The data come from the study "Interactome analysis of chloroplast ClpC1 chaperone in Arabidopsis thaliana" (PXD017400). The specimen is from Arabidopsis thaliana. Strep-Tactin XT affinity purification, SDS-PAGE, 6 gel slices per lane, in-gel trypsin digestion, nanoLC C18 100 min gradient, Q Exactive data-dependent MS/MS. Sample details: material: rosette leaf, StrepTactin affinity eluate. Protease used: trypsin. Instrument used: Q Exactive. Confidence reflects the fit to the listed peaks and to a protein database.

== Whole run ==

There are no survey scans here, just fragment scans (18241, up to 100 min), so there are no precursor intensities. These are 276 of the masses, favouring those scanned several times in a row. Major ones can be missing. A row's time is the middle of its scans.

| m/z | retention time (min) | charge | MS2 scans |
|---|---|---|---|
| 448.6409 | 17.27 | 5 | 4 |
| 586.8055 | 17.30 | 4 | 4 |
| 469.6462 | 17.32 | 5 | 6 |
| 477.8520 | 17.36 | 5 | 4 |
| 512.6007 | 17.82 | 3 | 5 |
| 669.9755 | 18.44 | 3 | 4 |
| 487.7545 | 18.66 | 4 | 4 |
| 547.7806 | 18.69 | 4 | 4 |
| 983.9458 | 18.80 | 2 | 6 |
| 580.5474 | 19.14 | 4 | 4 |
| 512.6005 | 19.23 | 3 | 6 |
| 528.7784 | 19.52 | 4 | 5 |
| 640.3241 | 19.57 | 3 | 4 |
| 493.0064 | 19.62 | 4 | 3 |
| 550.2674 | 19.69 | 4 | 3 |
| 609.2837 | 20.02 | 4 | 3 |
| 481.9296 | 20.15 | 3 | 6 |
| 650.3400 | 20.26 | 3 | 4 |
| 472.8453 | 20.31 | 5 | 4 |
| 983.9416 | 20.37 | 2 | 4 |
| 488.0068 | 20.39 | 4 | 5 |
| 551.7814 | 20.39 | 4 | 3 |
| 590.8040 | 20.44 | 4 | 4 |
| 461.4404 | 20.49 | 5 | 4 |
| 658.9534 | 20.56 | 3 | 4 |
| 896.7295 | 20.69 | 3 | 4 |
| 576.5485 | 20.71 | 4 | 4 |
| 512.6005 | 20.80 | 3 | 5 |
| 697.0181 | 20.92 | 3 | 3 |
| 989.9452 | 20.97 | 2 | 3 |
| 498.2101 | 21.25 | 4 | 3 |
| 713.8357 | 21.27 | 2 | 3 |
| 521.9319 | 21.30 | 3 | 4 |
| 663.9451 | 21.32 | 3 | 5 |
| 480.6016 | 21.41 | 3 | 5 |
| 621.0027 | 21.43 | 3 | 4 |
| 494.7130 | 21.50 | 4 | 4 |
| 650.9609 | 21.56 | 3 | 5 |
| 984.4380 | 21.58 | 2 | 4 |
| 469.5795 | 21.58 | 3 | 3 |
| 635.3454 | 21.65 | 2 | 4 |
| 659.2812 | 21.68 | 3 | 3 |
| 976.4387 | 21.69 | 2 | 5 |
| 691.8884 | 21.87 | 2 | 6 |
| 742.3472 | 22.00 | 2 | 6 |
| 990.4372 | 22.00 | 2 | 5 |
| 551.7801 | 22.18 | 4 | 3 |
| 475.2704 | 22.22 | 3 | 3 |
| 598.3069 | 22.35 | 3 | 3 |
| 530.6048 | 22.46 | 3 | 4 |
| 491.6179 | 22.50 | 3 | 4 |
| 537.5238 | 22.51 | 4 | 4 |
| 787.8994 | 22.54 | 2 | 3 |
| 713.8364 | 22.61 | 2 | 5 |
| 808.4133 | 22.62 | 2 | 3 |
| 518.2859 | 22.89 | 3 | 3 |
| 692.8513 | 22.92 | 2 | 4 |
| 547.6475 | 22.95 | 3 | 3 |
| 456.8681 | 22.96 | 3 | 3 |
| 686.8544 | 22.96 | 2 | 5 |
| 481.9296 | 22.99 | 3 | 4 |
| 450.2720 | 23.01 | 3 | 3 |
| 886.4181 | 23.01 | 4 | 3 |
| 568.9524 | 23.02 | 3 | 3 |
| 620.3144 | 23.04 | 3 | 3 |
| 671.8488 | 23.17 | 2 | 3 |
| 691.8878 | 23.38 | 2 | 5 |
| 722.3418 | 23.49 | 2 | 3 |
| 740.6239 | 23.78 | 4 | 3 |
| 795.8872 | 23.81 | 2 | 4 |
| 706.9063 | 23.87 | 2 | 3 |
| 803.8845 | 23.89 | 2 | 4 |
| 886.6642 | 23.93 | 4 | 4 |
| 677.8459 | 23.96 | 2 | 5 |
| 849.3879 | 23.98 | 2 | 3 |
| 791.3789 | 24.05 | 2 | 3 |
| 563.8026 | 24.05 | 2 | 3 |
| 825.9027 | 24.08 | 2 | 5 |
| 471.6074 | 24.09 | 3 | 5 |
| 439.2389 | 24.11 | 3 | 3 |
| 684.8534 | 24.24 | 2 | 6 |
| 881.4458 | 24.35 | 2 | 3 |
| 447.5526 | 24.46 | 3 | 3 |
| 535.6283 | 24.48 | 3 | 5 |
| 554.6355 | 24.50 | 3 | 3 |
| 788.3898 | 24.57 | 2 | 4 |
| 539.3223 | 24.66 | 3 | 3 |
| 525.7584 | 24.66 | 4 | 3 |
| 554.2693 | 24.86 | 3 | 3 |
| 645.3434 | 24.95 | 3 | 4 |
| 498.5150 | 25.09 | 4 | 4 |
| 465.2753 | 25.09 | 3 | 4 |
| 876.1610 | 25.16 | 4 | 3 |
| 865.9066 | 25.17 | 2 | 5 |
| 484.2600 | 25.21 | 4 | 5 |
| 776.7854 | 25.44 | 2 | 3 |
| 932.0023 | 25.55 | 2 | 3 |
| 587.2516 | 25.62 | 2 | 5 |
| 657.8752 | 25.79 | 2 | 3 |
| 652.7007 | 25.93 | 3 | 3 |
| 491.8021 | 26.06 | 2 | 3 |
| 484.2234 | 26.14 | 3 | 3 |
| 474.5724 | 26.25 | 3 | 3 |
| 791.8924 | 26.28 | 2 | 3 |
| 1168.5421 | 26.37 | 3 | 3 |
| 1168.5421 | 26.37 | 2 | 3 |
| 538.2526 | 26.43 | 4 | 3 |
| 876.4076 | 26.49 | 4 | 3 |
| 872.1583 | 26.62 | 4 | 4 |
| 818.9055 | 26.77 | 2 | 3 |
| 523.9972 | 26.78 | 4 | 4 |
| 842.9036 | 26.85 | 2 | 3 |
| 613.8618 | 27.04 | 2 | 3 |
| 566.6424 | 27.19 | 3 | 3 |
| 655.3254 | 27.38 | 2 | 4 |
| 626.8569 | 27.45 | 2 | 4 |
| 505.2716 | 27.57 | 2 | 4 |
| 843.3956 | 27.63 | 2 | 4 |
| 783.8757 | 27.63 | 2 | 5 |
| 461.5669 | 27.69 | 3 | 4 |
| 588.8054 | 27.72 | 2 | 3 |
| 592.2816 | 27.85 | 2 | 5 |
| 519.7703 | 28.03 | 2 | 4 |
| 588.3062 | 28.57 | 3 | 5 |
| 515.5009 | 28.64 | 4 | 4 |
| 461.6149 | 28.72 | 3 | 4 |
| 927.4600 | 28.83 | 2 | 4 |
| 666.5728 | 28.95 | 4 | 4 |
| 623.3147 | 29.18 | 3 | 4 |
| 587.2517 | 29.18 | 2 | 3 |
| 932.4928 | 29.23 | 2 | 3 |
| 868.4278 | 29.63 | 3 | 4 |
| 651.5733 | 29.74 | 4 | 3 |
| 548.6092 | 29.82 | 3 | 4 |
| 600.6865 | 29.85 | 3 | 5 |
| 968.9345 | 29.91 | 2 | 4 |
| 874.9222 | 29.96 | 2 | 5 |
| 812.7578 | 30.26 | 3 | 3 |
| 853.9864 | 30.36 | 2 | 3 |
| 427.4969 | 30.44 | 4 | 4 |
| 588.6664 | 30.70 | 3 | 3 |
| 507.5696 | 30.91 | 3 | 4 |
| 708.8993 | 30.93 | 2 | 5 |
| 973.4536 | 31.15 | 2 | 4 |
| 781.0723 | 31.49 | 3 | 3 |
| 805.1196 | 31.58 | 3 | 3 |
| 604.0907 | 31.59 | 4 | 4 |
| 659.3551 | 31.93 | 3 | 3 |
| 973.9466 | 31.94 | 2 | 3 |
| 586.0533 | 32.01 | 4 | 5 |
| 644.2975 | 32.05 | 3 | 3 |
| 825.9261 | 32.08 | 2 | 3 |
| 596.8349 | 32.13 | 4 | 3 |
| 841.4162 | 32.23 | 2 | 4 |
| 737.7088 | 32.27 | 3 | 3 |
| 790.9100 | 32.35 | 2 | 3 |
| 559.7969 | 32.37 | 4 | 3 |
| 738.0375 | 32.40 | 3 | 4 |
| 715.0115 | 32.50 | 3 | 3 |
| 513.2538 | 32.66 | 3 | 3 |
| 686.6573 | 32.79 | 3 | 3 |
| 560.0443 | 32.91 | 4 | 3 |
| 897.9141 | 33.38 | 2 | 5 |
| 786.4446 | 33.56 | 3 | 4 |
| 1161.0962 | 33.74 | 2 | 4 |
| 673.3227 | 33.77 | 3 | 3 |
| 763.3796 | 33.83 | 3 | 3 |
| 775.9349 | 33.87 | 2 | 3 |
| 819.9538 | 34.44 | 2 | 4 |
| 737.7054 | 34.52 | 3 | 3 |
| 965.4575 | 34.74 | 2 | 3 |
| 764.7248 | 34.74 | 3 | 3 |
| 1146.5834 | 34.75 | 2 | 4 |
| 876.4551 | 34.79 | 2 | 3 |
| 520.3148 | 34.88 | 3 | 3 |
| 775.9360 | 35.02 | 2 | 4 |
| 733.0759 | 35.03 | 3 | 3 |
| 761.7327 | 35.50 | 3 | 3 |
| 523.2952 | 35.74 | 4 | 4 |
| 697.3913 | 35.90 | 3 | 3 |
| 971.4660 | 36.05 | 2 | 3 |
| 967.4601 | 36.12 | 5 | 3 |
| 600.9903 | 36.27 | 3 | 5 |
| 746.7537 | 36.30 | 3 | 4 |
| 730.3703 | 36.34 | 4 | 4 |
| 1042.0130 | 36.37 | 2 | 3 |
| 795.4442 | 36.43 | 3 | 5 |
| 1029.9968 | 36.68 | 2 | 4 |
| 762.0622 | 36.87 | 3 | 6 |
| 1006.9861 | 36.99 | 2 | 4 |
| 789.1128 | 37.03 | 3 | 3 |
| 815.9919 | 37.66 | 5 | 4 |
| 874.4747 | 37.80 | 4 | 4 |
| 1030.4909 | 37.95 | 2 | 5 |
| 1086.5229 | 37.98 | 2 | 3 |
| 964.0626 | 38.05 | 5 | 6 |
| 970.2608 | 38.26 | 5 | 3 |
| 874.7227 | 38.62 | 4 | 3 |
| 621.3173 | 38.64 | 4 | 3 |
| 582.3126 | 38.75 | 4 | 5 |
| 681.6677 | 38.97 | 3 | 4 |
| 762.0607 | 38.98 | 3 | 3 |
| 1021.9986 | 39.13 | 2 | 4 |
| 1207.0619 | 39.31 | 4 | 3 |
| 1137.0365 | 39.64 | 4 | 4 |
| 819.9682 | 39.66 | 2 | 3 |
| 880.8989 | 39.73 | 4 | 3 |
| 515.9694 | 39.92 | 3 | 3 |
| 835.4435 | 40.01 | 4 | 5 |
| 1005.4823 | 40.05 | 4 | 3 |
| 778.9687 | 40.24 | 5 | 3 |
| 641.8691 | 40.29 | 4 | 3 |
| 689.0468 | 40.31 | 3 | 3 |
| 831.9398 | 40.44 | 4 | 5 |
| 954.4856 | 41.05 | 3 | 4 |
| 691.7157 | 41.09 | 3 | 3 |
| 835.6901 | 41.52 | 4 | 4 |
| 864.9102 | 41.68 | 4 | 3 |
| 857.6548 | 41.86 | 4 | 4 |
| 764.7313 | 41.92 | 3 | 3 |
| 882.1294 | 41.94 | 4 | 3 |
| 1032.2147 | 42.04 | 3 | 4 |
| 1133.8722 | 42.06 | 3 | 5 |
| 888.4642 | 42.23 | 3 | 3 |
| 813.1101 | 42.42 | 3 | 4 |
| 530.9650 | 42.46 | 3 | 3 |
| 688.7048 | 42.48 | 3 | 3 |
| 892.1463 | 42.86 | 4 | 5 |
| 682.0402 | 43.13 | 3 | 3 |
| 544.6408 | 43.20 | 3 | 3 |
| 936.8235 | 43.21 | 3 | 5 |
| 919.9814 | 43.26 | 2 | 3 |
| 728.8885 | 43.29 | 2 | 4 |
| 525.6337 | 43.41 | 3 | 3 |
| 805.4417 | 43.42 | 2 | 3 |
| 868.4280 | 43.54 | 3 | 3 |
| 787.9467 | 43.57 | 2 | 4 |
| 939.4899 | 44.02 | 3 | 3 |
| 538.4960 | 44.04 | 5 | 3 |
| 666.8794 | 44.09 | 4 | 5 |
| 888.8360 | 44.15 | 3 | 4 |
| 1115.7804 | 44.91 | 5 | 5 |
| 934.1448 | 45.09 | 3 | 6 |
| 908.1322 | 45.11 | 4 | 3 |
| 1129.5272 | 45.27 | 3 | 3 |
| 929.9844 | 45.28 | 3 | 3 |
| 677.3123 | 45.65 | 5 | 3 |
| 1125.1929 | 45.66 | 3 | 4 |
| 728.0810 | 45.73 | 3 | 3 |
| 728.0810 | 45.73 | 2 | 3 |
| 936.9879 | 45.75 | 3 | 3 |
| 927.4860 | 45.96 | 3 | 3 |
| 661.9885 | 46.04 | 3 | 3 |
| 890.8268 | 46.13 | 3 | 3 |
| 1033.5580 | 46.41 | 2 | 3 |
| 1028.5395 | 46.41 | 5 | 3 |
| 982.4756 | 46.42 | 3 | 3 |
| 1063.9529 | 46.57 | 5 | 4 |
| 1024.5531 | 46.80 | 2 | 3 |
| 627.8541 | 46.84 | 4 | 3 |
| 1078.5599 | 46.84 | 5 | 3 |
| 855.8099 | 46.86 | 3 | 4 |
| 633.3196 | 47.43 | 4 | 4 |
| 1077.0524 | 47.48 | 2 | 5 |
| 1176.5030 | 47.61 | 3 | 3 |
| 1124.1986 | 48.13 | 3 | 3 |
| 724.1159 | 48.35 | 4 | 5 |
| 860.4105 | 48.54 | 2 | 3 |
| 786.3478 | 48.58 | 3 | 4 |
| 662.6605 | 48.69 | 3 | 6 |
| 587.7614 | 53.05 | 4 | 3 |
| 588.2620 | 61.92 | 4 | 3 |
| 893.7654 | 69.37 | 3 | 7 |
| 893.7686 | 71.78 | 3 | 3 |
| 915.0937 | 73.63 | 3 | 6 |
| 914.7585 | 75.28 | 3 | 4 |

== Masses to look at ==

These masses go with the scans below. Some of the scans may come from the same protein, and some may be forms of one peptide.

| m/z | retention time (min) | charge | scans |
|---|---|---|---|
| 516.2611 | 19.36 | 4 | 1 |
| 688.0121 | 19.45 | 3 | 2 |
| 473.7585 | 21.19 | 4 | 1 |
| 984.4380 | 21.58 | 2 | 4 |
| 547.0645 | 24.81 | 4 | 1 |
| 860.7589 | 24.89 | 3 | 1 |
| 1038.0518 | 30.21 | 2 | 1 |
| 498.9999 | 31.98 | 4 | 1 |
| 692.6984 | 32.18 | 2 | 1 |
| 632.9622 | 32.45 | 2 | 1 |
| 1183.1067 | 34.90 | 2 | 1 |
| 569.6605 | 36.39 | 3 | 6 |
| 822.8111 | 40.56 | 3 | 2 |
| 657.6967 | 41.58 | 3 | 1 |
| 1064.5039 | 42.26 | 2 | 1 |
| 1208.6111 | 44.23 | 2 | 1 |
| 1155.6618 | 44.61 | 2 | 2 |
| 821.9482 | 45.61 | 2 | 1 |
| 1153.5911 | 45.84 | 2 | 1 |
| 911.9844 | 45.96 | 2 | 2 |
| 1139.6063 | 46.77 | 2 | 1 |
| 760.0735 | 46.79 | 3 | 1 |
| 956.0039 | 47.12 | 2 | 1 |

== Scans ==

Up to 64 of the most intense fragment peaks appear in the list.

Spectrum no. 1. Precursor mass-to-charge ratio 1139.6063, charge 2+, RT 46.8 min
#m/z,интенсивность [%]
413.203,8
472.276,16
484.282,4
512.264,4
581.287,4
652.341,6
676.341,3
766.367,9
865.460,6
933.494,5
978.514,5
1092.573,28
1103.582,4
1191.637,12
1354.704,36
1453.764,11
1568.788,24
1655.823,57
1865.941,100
Labelled peaks: 581.287 (y_5), 652.341 (y_6 +A), 766.367 (y_7 +N), 978.514 (y_9 +LV), 1092.573 (y_10 +N), 1191.637 (y_11 +V), 1354.704 (y_12 +Y), 1453.764 (y_13 +V), 1568.788 (y_14 +D), 1655.823 (y_15 +S), 1865.941 (y_17 +PI), 933.494 (y_17^2+), 413.203 (int(PISD))
Peptide call: GIIEPISDVYVNLVNADFTAK - 99%
From: D-3-phosphoglycerate dehydrogenase 1, chloroplastic (PGDH1, O49485)

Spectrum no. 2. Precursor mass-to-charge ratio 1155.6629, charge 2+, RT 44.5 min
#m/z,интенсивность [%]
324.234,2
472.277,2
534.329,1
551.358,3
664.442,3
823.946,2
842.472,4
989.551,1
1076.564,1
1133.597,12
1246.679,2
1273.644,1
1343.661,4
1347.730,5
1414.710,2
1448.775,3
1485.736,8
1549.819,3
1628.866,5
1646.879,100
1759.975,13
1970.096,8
Labelled peaks: 842.472 (y_7), 989.551 (y_8 +F), 1076.564 (y_9 +S), 1133.597 (y_10 +G), 1246.679 (y_11 +I), 1347.730 (y_12 +T), 1448.775 (y_13 +T), 1549.819 (y_14 +T), 1646.879 (y_15 +P), 823.946 (y_15^2+), 1759.975 (y_16 +L), 1970.096 (y_18 +PI), 551.358 (b_5), 664.442 (b_6 +L), 1628.866 (y_15-H2O), 534.329 (b_5-NH3)
Peptide call: LNLPILPTTTIGSFPQTVELR - 99%
From: 5-methyltetrahydropteroyltriglutamate--homocysteine methyltransferase 1 (MS1, O50008) (or a close relative)

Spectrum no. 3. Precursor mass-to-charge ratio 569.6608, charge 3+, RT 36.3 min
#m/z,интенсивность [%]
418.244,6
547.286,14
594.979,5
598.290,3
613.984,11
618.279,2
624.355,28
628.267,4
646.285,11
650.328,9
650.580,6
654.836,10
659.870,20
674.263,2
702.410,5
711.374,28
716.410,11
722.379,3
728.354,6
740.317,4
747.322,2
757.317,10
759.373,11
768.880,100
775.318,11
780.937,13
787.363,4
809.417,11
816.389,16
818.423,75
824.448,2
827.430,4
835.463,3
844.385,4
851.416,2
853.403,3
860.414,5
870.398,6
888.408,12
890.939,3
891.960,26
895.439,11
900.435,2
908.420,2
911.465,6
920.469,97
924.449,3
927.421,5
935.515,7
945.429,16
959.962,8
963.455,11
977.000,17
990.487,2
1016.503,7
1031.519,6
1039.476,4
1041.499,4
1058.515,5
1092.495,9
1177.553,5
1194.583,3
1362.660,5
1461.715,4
Labelled peaks: no assignments
Peptide call: no reliable match

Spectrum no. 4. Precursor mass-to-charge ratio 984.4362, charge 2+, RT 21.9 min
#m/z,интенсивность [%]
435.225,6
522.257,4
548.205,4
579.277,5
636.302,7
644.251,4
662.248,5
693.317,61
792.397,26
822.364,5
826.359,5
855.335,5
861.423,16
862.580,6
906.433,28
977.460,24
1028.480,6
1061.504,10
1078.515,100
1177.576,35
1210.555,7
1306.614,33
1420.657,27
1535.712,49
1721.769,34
Labelled peaks: no assignments
Peptide call: not identified

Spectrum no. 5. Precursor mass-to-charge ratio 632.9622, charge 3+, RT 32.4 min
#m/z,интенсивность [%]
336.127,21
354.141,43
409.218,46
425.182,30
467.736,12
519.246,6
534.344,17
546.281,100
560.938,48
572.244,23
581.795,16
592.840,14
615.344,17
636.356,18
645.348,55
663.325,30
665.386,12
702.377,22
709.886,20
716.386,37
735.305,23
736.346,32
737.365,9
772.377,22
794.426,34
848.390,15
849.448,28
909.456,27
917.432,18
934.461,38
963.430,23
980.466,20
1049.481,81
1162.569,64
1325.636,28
Labelled peaks: 409.218 (y_3 +SFR), 546.281 (y_4 +H), 645.348 (y_5 +V), 716.386 (y_6 +A), 934.461 (y_7 +W(diox)), 467.736 (y_7^2+), 1049.481 (y_8 +D), 1162.569 (y_9 +L), 581.795 (y_9^2+), 1325.636 (y_10 +Y), 663.325 (y_10^2+), 772.377 (y_12^2+ +AF), 560.938 (y_13^3+ +H), 354.141 (b_3 +SEH), 425.182 (b_4 +A), 572.244 (b_5 +F), 735.305 (b_6 +Y), 848.390 (b_7 +L), 963.430 (b_8 +D), 917.432 (y_7-NH3), 336.127 (b_3-H2O)
Peptide call: SEHAFYLDW(diox)AVHSFR - 90%
From: 5-methyltetrahydropteroyltriglutamate--homocysteine methyltransferase 1 (MS1, O50008)

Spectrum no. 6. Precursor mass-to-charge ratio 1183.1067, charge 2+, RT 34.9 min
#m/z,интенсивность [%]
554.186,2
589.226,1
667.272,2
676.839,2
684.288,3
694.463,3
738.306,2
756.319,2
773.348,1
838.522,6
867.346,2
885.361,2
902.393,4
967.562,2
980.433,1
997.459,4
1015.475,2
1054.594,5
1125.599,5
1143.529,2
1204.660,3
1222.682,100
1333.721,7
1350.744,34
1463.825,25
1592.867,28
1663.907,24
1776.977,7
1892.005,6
Labelled peaks: 1350.744 (y_11), 1463.825 (y_12 +I), 1592.867 (y_13 +E), 773.348 (b_7), 902.393 (b_8 +E), 1015.475 (b_9 +I), 1333.721 (y_11-NH3), 997.459 (b_9-H2O)
Peptide call: VC(cam)ADVDIEIGNFIRVYAPWK - 60%
From: glutathione transferase (AN1_LOCUS332, A0A654E695), if the peptide is right

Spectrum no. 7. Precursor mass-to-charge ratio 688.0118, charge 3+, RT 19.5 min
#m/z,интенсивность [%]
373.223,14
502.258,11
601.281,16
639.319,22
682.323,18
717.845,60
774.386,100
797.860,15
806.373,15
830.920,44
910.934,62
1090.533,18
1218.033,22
Labelled peaks: 373.223 (y_3 +TPR), 502.258 (y_4 +E), 639.319 (y_5 +H), 1090.533 (y_9), 717.845 (y_12^2+ +SEQ), 774.386 (y_13^2+ +L), 830.920 (y_14^2+ +I), 910.934 (y_15^2+ +C(cam)), 601.281 (y_10-NH3^2+), 682.323 (parent-NH3^3+)
Peptide call: LQC(cam)ILSEQSHQVHETPR - 99%
From: phosphoribosylaminoimidazole carboxylase (AN1_LOCUS10229, A0A654EZT9)

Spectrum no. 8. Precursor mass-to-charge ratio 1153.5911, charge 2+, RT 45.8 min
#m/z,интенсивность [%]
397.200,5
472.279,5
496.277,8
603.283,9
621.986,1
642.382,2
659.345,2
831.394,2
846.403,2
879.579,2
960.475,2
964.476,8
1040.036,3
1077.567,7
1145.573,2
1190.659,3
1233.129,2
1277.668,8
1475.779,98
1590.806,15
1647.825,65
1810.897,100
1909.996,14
Labelled peaks: 964.476 (y_7), 1077.567 (y_8 +I), 1190.659 (y_9 +L), 1277.668 (y_10 +S), 1475.779 (y_12 +PT), 1590.806 (y_13 +D), 1647.825 (y_14 +G), 1810.897 (y_15 +Y), 496.277 (b_5), 659.345 (b_6 +Y), 831.394 (b_8 +GD), 846.403 (y_6-NH3), 603.283 (int(PAVYGD))
Peptide call: LDPAVYGDPTSLITW(diox)EIVER - 35%
From: Lipoxygenase 2, chloroplastic (LOX2, P38418), if the peptide is right

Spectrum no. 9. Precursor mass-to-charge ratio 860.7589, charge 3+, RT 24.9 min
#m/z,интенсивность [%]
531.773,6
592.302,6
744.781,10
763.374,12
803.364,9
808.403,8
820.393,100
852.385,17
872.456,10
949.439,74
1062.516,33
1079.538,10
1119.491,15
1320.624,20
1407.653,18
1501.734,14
Labelled peaks: 592.302 (y_6), 763.374 (y_8 +GN), 820.393 (y_9 +G), 949.439 (y_10 +E), 1062.516 (y_11 +L), 531.773 (y_11^2+), 1320.624 (y_15), 1407.653 (y_16 +S), 872.456 (b_9), 803.364 (y_9-NH3), 1501.734 (b_17-NH3)
Peptide call: ILQSSSAQGLTSSGGGSLEGGNSSGVSR - 90%
From: Exocyst complex component EXO70A1 (EXO70A1, Q9LZD3)

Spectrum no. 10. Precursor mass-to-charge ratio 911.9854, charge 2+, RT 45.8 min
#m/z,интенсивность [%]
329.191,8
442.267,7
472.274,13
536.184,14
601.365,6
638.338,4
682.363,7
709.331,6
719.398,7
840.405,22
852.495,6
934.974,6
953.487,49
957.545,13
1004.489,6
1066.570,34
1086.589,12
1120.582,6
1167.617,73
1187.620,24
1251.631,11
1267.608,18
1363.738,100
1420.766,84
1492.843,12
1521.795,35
Labelled peaks: 840.405 (y_6), 953.487 (y_7 +L), 1066.570 (y_8 +I), 1167.617 (y_9 +T), 1363.738 (y_11 +PV), 682.363 (y_11^2+), 1420.766 (y_12 +G), 1521.795 (y_13 +T), 709.331 (y_5-NH3), 638.338 (b_7-H2O), 442.267 (int(TILN))
Peptide call: GMLTGPVTILNW(diox)SFVR - 35%
From: 5-methyltetrahydropteroyltriglutamate--homocysteine methyltransferase 1 (MS1, O50008) (or a close relative), if the peptide is right

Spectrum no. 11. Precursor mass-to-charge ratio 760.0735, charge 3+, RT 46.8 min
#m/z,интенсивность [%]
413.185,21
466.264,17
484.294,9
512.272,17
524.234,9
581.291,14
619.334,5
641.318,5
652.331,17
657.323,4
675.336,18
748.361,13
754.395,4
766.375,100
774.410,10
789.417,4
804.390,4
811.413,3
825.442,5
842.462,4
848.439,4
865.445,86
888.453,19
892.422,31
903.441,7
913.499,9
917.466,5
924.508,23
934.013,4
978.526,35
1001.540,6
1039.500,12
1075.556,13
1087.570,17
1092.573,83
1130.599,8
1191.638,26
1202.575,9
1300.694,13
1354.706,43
Same neutral mass as scan 1, in a different charge state and at about the same time. The peaks in common include that scan's y_5, y_6, y_7, y_9, y_10, y_11 and y_12.
Labelled peaks: 466.264 (y_4), 581.291 (y_5 +D), 652.331 (y_6 +A), 766.375 (y_7 +N), 865.445 (y_8 +V), 978.526 (y_9 +L), 1092.573 (y_10 +N), 1191.638 (y_11 +V), 1354.706 (y_12 +Y), 825.442 (b_8), 924.508 (b_9 +V), 1087.570 (b_10 +Y), 1300.694 (b_12 +VN), 748.361 (y_7-H2O), 1075.556 (y_10-NH3), 754.395 (parent-NH3^3+), 512.272 (int(PISDV)), 675.336 (int(PISDVY))
Peptide call: GIIEPISDVYVNLVNADFTAK - 99%
From: D-3-phosphoglycerate dehydrogenase 1, chloroplastic (PGDH1, O49485)

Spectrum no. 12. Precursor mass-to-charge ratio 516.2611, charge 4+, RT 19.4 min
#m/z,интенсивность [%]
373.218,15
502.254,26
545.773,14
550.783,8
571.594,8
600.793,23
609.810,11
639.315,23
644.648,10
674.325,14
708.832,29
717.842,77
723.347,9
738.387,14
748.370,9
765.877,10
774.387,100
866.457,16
The same neutral mass as scan 7, in a different charge state and at about the same time. The peaks in common include that scan's y_3, y_4, y_5, y_12^2+ and y_13^2+.
Labelled peaks: 373.218 (y_3 +TPR), 502.254 (y_4 +E), 639.315 (y_5 +H), 738.387 (y_6 +V), 866.457 (y_7 +Q), 545.773 (y_9^2+ +SH), 609.810 (y_10^2+ +Q), 674.325 (y_11^2+ +E), 717.842 (y_12^2+ +S), 774.387 (y_13^2+ +L), 600.793 (y_10-H2O^2+), 708.832 (y_12-H2O^2+), 765.877 (y_13-NH3^2+)
Peptide call: LQC(cam)ILSEQSHQVHETPR - 99%
From: phosphoribosylaminoimidazole carboxylase (AN1_LOCUS10229, A0A654EZT9)

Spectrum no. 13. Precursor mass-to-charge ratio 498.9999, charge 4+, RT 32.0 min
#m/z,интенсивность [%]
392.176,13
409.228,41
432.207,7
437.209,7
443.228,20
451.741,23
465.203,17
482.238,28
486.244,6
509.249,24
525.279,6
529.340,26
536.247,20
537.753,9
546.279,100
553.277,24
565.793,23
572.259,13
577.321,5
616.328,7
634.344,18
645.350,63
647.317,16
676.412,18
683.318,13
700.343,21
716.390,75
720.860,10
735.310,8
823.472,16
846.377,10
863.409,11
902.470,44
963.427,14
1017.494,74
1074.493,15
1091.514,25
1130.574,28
Relative to scan 5, the neutral mass is about 96.11 Da heavier. Shared peaks include scan 5's y_4, y_5 and y_6.
Labelled peaks: 546.279 (y_4), 645.350 (y_5 +V), 716.390 (y_6 +A), 902.470 (y_7 +W), 451.741 (y_7^2+), 1017.494 (y_8 +D), 509.249 (y_8^2+), 1130.574 (y_9 +L), 565.793 (y_9^2+), 647.317 (y_10^2+ +Y), 720.860 (y_11^2+ +F), 482.238 (b_4), 553.277 (b_5 +A), 700.343 (b_6 +F), 863.409 (b_7 +Y), 432.207 (b_7^2+), 1091.514 (b_9 +LD), 443.228 (y_7-NH3^2+), 465.203 (b_4-NH3), 536.247 (b_5-NH3), 683.318 (b_6-NH3), 846.377 (b_7-NH3), 1074.493 (b_9-NH3), 537.753 (b_9-NH3^2+), 525.279 (a_5)
Peptide call: KSEHAFYLDWAVHSFR - 95%
From: 5-methyltetrahydropteroyltriglutamate--homocysteine methyltransferase 1 (MS1, O50008)

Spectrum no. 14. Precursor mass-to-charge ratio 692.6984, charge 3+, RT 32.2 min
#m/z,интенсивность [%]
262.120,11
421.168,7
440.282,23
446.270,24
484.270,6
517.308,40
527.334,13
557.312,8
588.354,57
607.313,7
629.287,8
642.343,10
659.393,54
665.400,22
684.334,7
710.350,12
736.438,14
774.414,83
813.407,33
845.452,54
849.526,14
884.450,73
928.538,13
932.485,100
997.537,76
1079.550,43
Labelled peaks: 446.270 (y_4), 517.308 (y_5 +A), 588.354 (y_6 +A), 659.393 (y_7 +A), 774.414 (y_8 +N(deam)), 845.452 (y_9 +A), 932.485 (y_10 +S), 1079.550 (y_11 +F), 813.407 (b_8), 884.450 (b_9 +A), 997.537 (b_10 +L), 607.313 (b_12-H2O^2+)
Peptide call: ALAGQKDEALFSAN(deam)AAALASR - 99%
From: 5-methyltetrahydropteroyltriglutamate--homocysteine methyltransferase 1 (MS1, O50008)

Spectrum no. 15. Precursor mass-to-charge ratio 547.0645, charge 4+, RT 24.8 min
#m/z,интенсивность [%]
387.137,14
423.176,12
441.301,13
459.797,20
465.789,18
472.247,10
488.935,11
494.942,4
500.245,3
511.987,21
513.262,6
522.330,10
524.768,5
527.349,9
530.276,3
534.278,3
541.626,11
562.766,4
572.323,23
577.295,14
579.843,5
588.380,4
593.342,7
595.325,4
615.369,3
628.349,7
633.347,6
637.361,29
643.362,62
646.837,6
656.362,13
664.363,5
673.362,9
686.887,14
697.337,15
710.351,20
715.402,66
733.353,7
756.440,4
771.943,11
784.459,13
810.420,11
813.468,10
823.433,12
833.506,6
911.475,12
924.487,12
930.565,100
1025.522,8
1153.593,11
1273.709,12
Labelled peaks: 833.506 (y_7), 930.565 (y_8 +P), 465.789 (y_8^2+), 522.330 (y_9^2+ +I), 579.843 (y_10^2+ +D), 1273.709 (y_11 +D), 637.361 (y_11^2+), 686.887 (y_12^2+ +V), 715.402 (y_13^2+ +G), 771.943 (y_14^2+ +I), 572.323 (b_5), 643.362 (b_6 +A), 756.440 (b_7 +I), 813.468 (b_8 +G), 628.349 (b_12^2+), 615.369 (a_6), 656.362 (int(PSKETL))
Peptide call: KQAIMAIGVDDIPSKETLKK - 90%
From: D-3-phosphoglycerate dehydrogenase 1, chloroplastic (PGDH1, O49485)
Probable co-eluting peptide: TGHALLHTLYGQAMK, charge 3, m/z 547.63; its peaks: 593.342 (b_6), 697.337 (y_6), 810.420 (y_7), 911.475 (y_8)

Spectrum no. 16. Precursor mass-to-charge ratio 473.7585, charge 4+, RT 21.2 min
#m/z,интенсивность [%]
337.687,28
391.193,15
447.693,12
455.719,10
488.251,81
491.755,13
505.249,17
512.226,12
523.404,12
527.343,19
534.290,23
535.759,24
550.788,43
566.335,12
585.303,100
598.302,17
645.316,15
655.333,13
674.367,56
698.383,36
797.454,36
Labelled peaks: 391.193 (y_3 +ESR), 488.251 (y_4 +P), 585.303 (y_5 +P), 698.383 (y_6 +L), 797.454 (y_7 +V), 598.302 (y_10^2+ +TC(cam)H), 566.335 (b_6-H2O)
Peptide call: GKPVTTLTC(cam)HVLPPESR - 90%
From: DNA gyrase subunit B, chloroplastic (GYRBC, Q9SS38)

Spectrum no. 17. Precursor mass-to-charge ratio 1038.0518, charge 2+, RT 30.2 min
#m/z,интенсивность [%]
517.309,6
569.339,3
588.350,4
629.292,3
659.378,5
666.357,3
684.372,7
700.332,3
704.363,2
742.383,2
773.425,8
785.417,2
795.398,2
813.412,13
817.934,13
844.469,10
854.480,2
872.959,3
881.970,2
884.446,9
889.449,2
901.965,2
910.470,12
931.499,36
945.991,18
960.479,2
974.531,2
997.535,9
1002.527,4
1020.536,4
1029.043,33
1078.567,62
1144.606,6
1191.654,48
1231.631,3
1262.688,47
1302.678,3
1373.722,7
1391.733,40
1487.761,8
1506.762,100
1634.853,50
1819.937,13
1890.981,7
Compared with scan 14, this peptide measures about 0.98 Da lighter. The peaks in common include that scan's b_8, b_9, b_10, y_5, y_6 and y_7. Moved by the same mass: that scan's y_8 to 773.425, y_9 to 844.469, y_10 to 931.499, y_11 to 1078.567.
Labelled peaks: 517.309 (y_5), 588.350 (y_6 +A), 659.378 (y_7 +A), 773.425 (y_8 +N), 844.469 (y_9 +A), 931.499 (y_10 +S), 1078.567 (y_11 +F), 1191.654 (y_12 +L), 1262.688 (y_13 +A), 1391.733 (y_14 +E), 1506.762 (y_15 +D), 1634.853 (y_16 +K), 817.934 (y_16^2+), 881.970 (y_17^2+ +Q), 1819.937 (y_18 +G), 910.470 (y_18^2+), 1890.981 (y_19 +A), 945.991 (y_19^2+), 1002.527 (y_20^2+ +L), 569.339 (b_6), 684.372 (b_7 +D), 813.412 (b_8 +E), 884.446 (b_9 +A), 997.535 (b_10 +L), 1144.606 (b_11 +F), 1231.631 (b_12 +S), 1302.678 (b_13 +A), 1487.761 (b_15 +NA), 1373.722 (y_14-H2O), 872.959 (y_17-H2O^2+), 901.965 (y_18-NH3^2+), 666.357 (b_7-H2O), 795.398 (b_8-H2O), 785.417 (a_8), 1029.043 (parent-H2O^2+)
Peptide call: ALAGQKDEALFSANAAALASR - 99%
From: 5-methyltetrahydropteroyltriglutamate--homocysteine methyltransferase 1 (MS1, O50008)

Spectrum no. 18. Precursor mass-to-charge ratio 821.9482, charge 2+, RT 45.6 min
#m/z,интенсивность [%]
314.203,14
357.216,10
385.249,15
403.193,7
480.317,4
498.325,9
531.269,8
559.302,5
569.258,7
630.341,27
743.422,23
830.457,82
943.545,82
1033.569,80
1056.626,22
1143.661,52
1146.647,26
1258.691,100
Labelled peaks: 531.269 (y_4), 630.341 (y_5 +V), 743.422 (y_6 +I), 830.457 (y_7 +S), 943.545 (y_8 +L), 1056.626 (y_9 +L), 1143.661 (y_10 +S), 1258.691 (y_11 +D), 569.258 (b_6-H2O)
Peptide call: LDGVDSLLSIVQMPR - 99%
From: phosphoribosylaminoimidazole carboxylase (AN1_LOCUS10229, A0A654EZT9)

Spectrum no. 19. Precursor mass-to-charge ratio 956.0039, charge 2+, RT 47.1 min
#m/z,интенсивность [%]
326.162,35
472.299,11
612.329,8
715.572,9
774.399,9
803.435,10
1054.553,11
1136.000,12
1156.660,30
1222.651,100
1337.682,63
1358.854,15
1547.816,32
Labelled peaks: 1054.553 (y_9), 1222.651 (y_11 +PA), 1337.682 (y_12 +D), 1547.816 (y_14 +PI), 774.399 (y_14^2+)
Peptide call: SYLPIDPATNAFFDLVK - 90%
From: Fimbrin-5 (FIM5, Q9FKI0)

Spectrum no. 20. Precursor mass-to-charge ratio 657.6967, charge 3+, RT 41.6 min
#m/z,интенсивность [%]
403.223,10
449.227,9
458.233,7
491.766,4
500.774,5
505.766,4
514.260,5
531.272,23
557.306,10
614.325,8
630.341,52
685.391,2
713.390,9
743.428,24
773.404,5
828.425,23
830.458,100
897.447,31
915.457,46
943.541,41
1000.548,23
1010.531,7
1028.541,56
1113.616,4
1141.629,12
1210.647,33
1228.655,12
Against scan 18, the neutral mass is about 328.19 Da heavier. Recurring here: scan 18's y_4, y_5, y_6, y_7 and y_8.
Labelled peaks: 531.272 (y_4), 630.341 (y_5 +V), 743.428 (y_6 +I), 830.458 (y_7 +S), 943.541 (y_8 +L), 557.306 (b_5), 614.325 (b_6 +G), 713.390 (b_7 +V), 828.425 (b_8 +D), 915.457 (b_9 +S), 458.233 (b_9^2+), 1028.541 (b_10 +L), 1141.629 (b_11 +L), 1228.655 (b_12 +S), 897.447 (b_9-H2O), 449.227 (b_9-H2O^2+), 1010.531 (b_10-H2O), 505.766 (b_10-H2O^2+), 1210.647 (b_12-H2O), 1000.548 (a_10)
Peptide call: ATRLDGVDSLLSIVQMPR - 99%
From: phosphoribosylaminoimidazole carboxylase (AN1_LOCUS10229, A0A654EZT9)

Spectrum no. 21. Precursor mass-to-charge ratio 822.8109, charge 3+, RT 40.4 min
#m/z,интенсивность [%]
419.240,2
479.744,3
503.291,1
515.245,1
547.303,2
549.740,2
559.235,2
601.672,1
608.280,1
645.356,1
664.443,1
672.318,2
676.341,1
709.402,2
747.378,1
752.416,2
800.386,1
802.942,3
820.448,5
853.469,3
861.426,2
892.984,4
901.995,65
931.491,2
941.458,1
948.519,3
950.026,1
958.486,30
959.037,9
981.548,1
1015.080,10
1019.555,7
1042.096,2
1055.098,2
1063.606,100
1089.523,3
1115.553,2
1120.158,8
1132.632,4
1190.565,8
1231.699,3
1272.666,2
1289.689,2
Relative to scan 2, this peptide measures about 156.10 Da heavier. Recurring here: scan 2's b_6. Shifted by that mass, divided by the ion's charge: scan 2's y_10 to 1289.689 (y_11 here), y_15^2+ to 901.995 (y_16^2+ here).
Labelled peaks: 1289.689 (y_11), 645.356 (y_11^2+), 752.416 (y_13^2+ +TI), 802.942 (y_14^2+ +T), 853.469 (y_15^2+ +T), 901.995 (y_16^2+ +P), 1015.080 (y_18^2+ +IL), 1063.606 (y_19^2+ +P), 709.402 (y_19^3+), 1120.158 (y_20^2+ +L), 664.443 (b_6), 981.548 (y_8-NH3), 1272.666 (y_11-NH3), 892.984 (y_16-H2O^2+), 950.026 (y_17-NH3^2+), 1055.098 (y_19-NH3^2+)
Peptide call: LNLPILPTTTIGSFPQTVELRR - 90%
From: 5-methyltetrahydropteroyltriglutamate--homocysteine methyltransferase 1 (MS1, O50008) (or a close relative)

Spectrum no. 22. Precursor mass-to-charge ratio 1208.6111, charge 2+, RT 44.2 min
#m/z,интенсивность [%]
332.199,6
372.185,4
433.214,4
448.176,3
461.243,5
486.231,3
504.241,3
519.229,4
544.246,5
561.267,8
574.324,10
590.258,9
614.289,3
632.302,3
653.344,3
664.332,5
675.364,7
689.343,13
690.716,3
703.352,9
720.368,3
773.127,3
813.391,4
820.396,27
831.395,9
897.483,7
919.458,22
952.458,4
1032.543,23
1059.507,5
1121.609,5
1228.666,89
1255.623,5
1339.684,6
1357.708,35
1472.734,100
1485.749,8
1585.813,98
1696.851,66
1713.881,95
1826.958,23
Labelled peaks: 332.199 (y_3 +GQK), 461.243 (y_4 +E), 574.324 (y_5 +L), 689.343 (y_6 +D), 820.396 (y_7 +M), 919.458 (y_8 +V), 1032.543 (y_9 +L), 1228.666 (y_11 +PV), 1357.708 (y_12 +E), 1472.734 (y_13 +D), 1585.813 (y_14 +L), 1713.881 (y_15 +Q), 1826.958 (y_16 +I), 372.185 (b_5), 590.258 (b_6 +W(diox)), 703.352 (b_7 +I), 831.395 (b_8 +Q), 1059.507 (b_10 +LD), 1339.684 (y_12-H2O), 1696.851 (y_15-NH3), 813.391 (b_8-H2O), 561.267 (int(TW(diox)IQ))
Peptide call: AAGATW(diox)IQLDEPVLVMDLEGQK - 90%
From: 5-methyltetrahydropteroyltriglutamate--homocysteine methyltransferase 1 (MS1, O50008)

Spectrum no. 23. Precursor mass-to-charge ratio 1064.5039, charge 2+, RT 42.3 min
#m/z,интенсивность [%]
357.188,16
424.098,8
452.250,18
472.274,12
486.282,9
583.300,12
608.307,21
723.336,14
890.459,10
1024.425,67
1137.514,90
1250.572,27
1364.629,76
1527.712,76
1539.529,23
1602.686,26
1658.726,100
Labelled peaks: 608.307 (y_6), 723.336 (y_7 +D), 1024.425 (y_10 +GED), 1137.514 (y_11 +L), 1250.572 (y_12 +I), 1364.629 (y_13 +N), 1527.712 (y_14 +Y), 1658.726 (y_15 +M), 452.250 (b_5-H2O), 583.300 (b_6-H2O)
Peptide call: TPASIMYNILGEDDGEAGFK - 90%
From: phosphoribosylaminoimidazole carboxylase (AN1_LOCUS10229, A0A654EZT9)

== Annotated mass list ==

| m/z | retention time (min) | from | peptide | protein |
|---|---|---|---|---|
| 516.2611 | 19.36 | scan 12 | LQC(cam)ILSEQSHQVHETPR | phosphoribosylaminoimidazole carboxylase (A0A654EZT9) |
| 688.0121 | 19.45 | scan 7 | LQC(cam)ILSEQSHQVHETPR | phosphoribosylaminoimidazole carboxylase (A0A654EZT9) |
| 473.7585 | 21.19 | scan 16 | GKPVTTLTC(cam)HVLPPESR | GYRBC |
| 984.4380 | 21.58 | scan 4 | unlabelled | - |
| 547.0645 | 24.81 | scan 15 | KQAIMAIGVDDIPSKETLKK | PGDH1 |
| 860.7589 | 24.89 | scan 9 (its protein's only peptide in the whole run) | ILQSSSAQGLTSSGGGSLEGGNSSGVSR | EXO70A1 (rests on one peptide) |
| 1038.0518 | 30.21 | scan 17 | ALAGQKDEALFSANAAALASR | MS1 |
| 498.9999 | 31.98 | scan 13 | KSEHAFYLDWAVHSFR | MS1 |
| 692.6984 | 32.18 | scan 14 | ALAGQKDEALFSAN(deam)AAALASR | MS1 |
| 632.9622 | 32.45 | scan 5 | SEHAFYLDW(diox)AVHSFR | MS1 |
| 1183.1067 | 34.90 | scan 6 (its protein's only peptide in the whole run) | VC(cam)ADVDIEIGNFIRVYAPWK (uncertain) | glutathione transferase (A0A654E695), if the peptide is right (rests on one peptide) |
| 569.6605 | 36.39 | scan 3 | unlabelled | - |
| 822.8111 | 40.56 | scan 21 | LNLPILPTTTIGSFPQTVELRR | MS1 (or a close relative) |
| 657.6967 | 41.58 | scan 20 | ATRLDGVDSLLSIVQMPR | phosphoribosylaminoimidazole carboxylase (A0A654EZT9) |
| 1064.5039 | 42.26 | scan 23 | TPASIMYNILGEDDGEAGFK | phosphoribosylaminoimidazole carboxylase (A0A654EZT9) |
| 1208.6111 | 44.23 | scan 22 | AAGATW(diox)IQLDEPVLVMDLEGQK | MS1 |
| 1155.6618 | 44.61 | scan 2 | LNLPILPTTTIGSFPQTVELR | MS1 (or a close relative) |
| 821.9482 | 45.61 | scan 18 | LDGVDSLLSIVQMPR | phosphoribosylaminoimidazole carboxylase (A0A654EZT9) |
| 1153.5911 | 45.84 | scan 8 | LDPAVYGDPTSLITW(diox)EIVER (only a guess) | LOX2, if the peptide is right |
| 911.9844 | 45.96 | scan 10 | GMLTGPVTILNW(diox)SFVR (only a guess) | MS1 (or a close relative), if the peptide is right |
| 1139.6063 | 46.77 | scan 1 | GIIEPISDVYVNLVNADFTAK | PGDH1 |
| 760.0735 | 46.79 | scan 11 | GIIEPISDVYVNLVNADFTAK | PGDH1 |
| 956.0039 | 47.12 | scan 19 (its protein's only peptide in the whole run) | SYLPIDPATNAFFDLVK | FIM5 (rests on one peptide) |

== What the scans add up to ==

- Scans 1, 11 and 15: 2 peptides of D-3-phosphoglycerate dehydrogenase 1, chloroplastic (PGDH1, O49485). These scans cover residues 437-457 and 569-588 of its 603 residues.
- Scans 2, 5, 13, 14, 17, 21 and 22: 6 peptides of 5-methyltetrahydropteroyltriglutamate--homocysteine methyltransferase 1 (MS1, O50008). These scans cover residues 197-218, 367-387, 427-448 and 617-632 of its 765 residues. 2 of the peptides could also come from a close relative. Scan 10 may belong here too.
- Scans 7, 12, 18, 20 and 23: 4 peptides of phosphoribosylaminoimidazole carboxylase (AN1_LOCUS10229, A0A654EZT9). These scans cover residues 393-412, 460-476 and 562-579 of its 642 residues.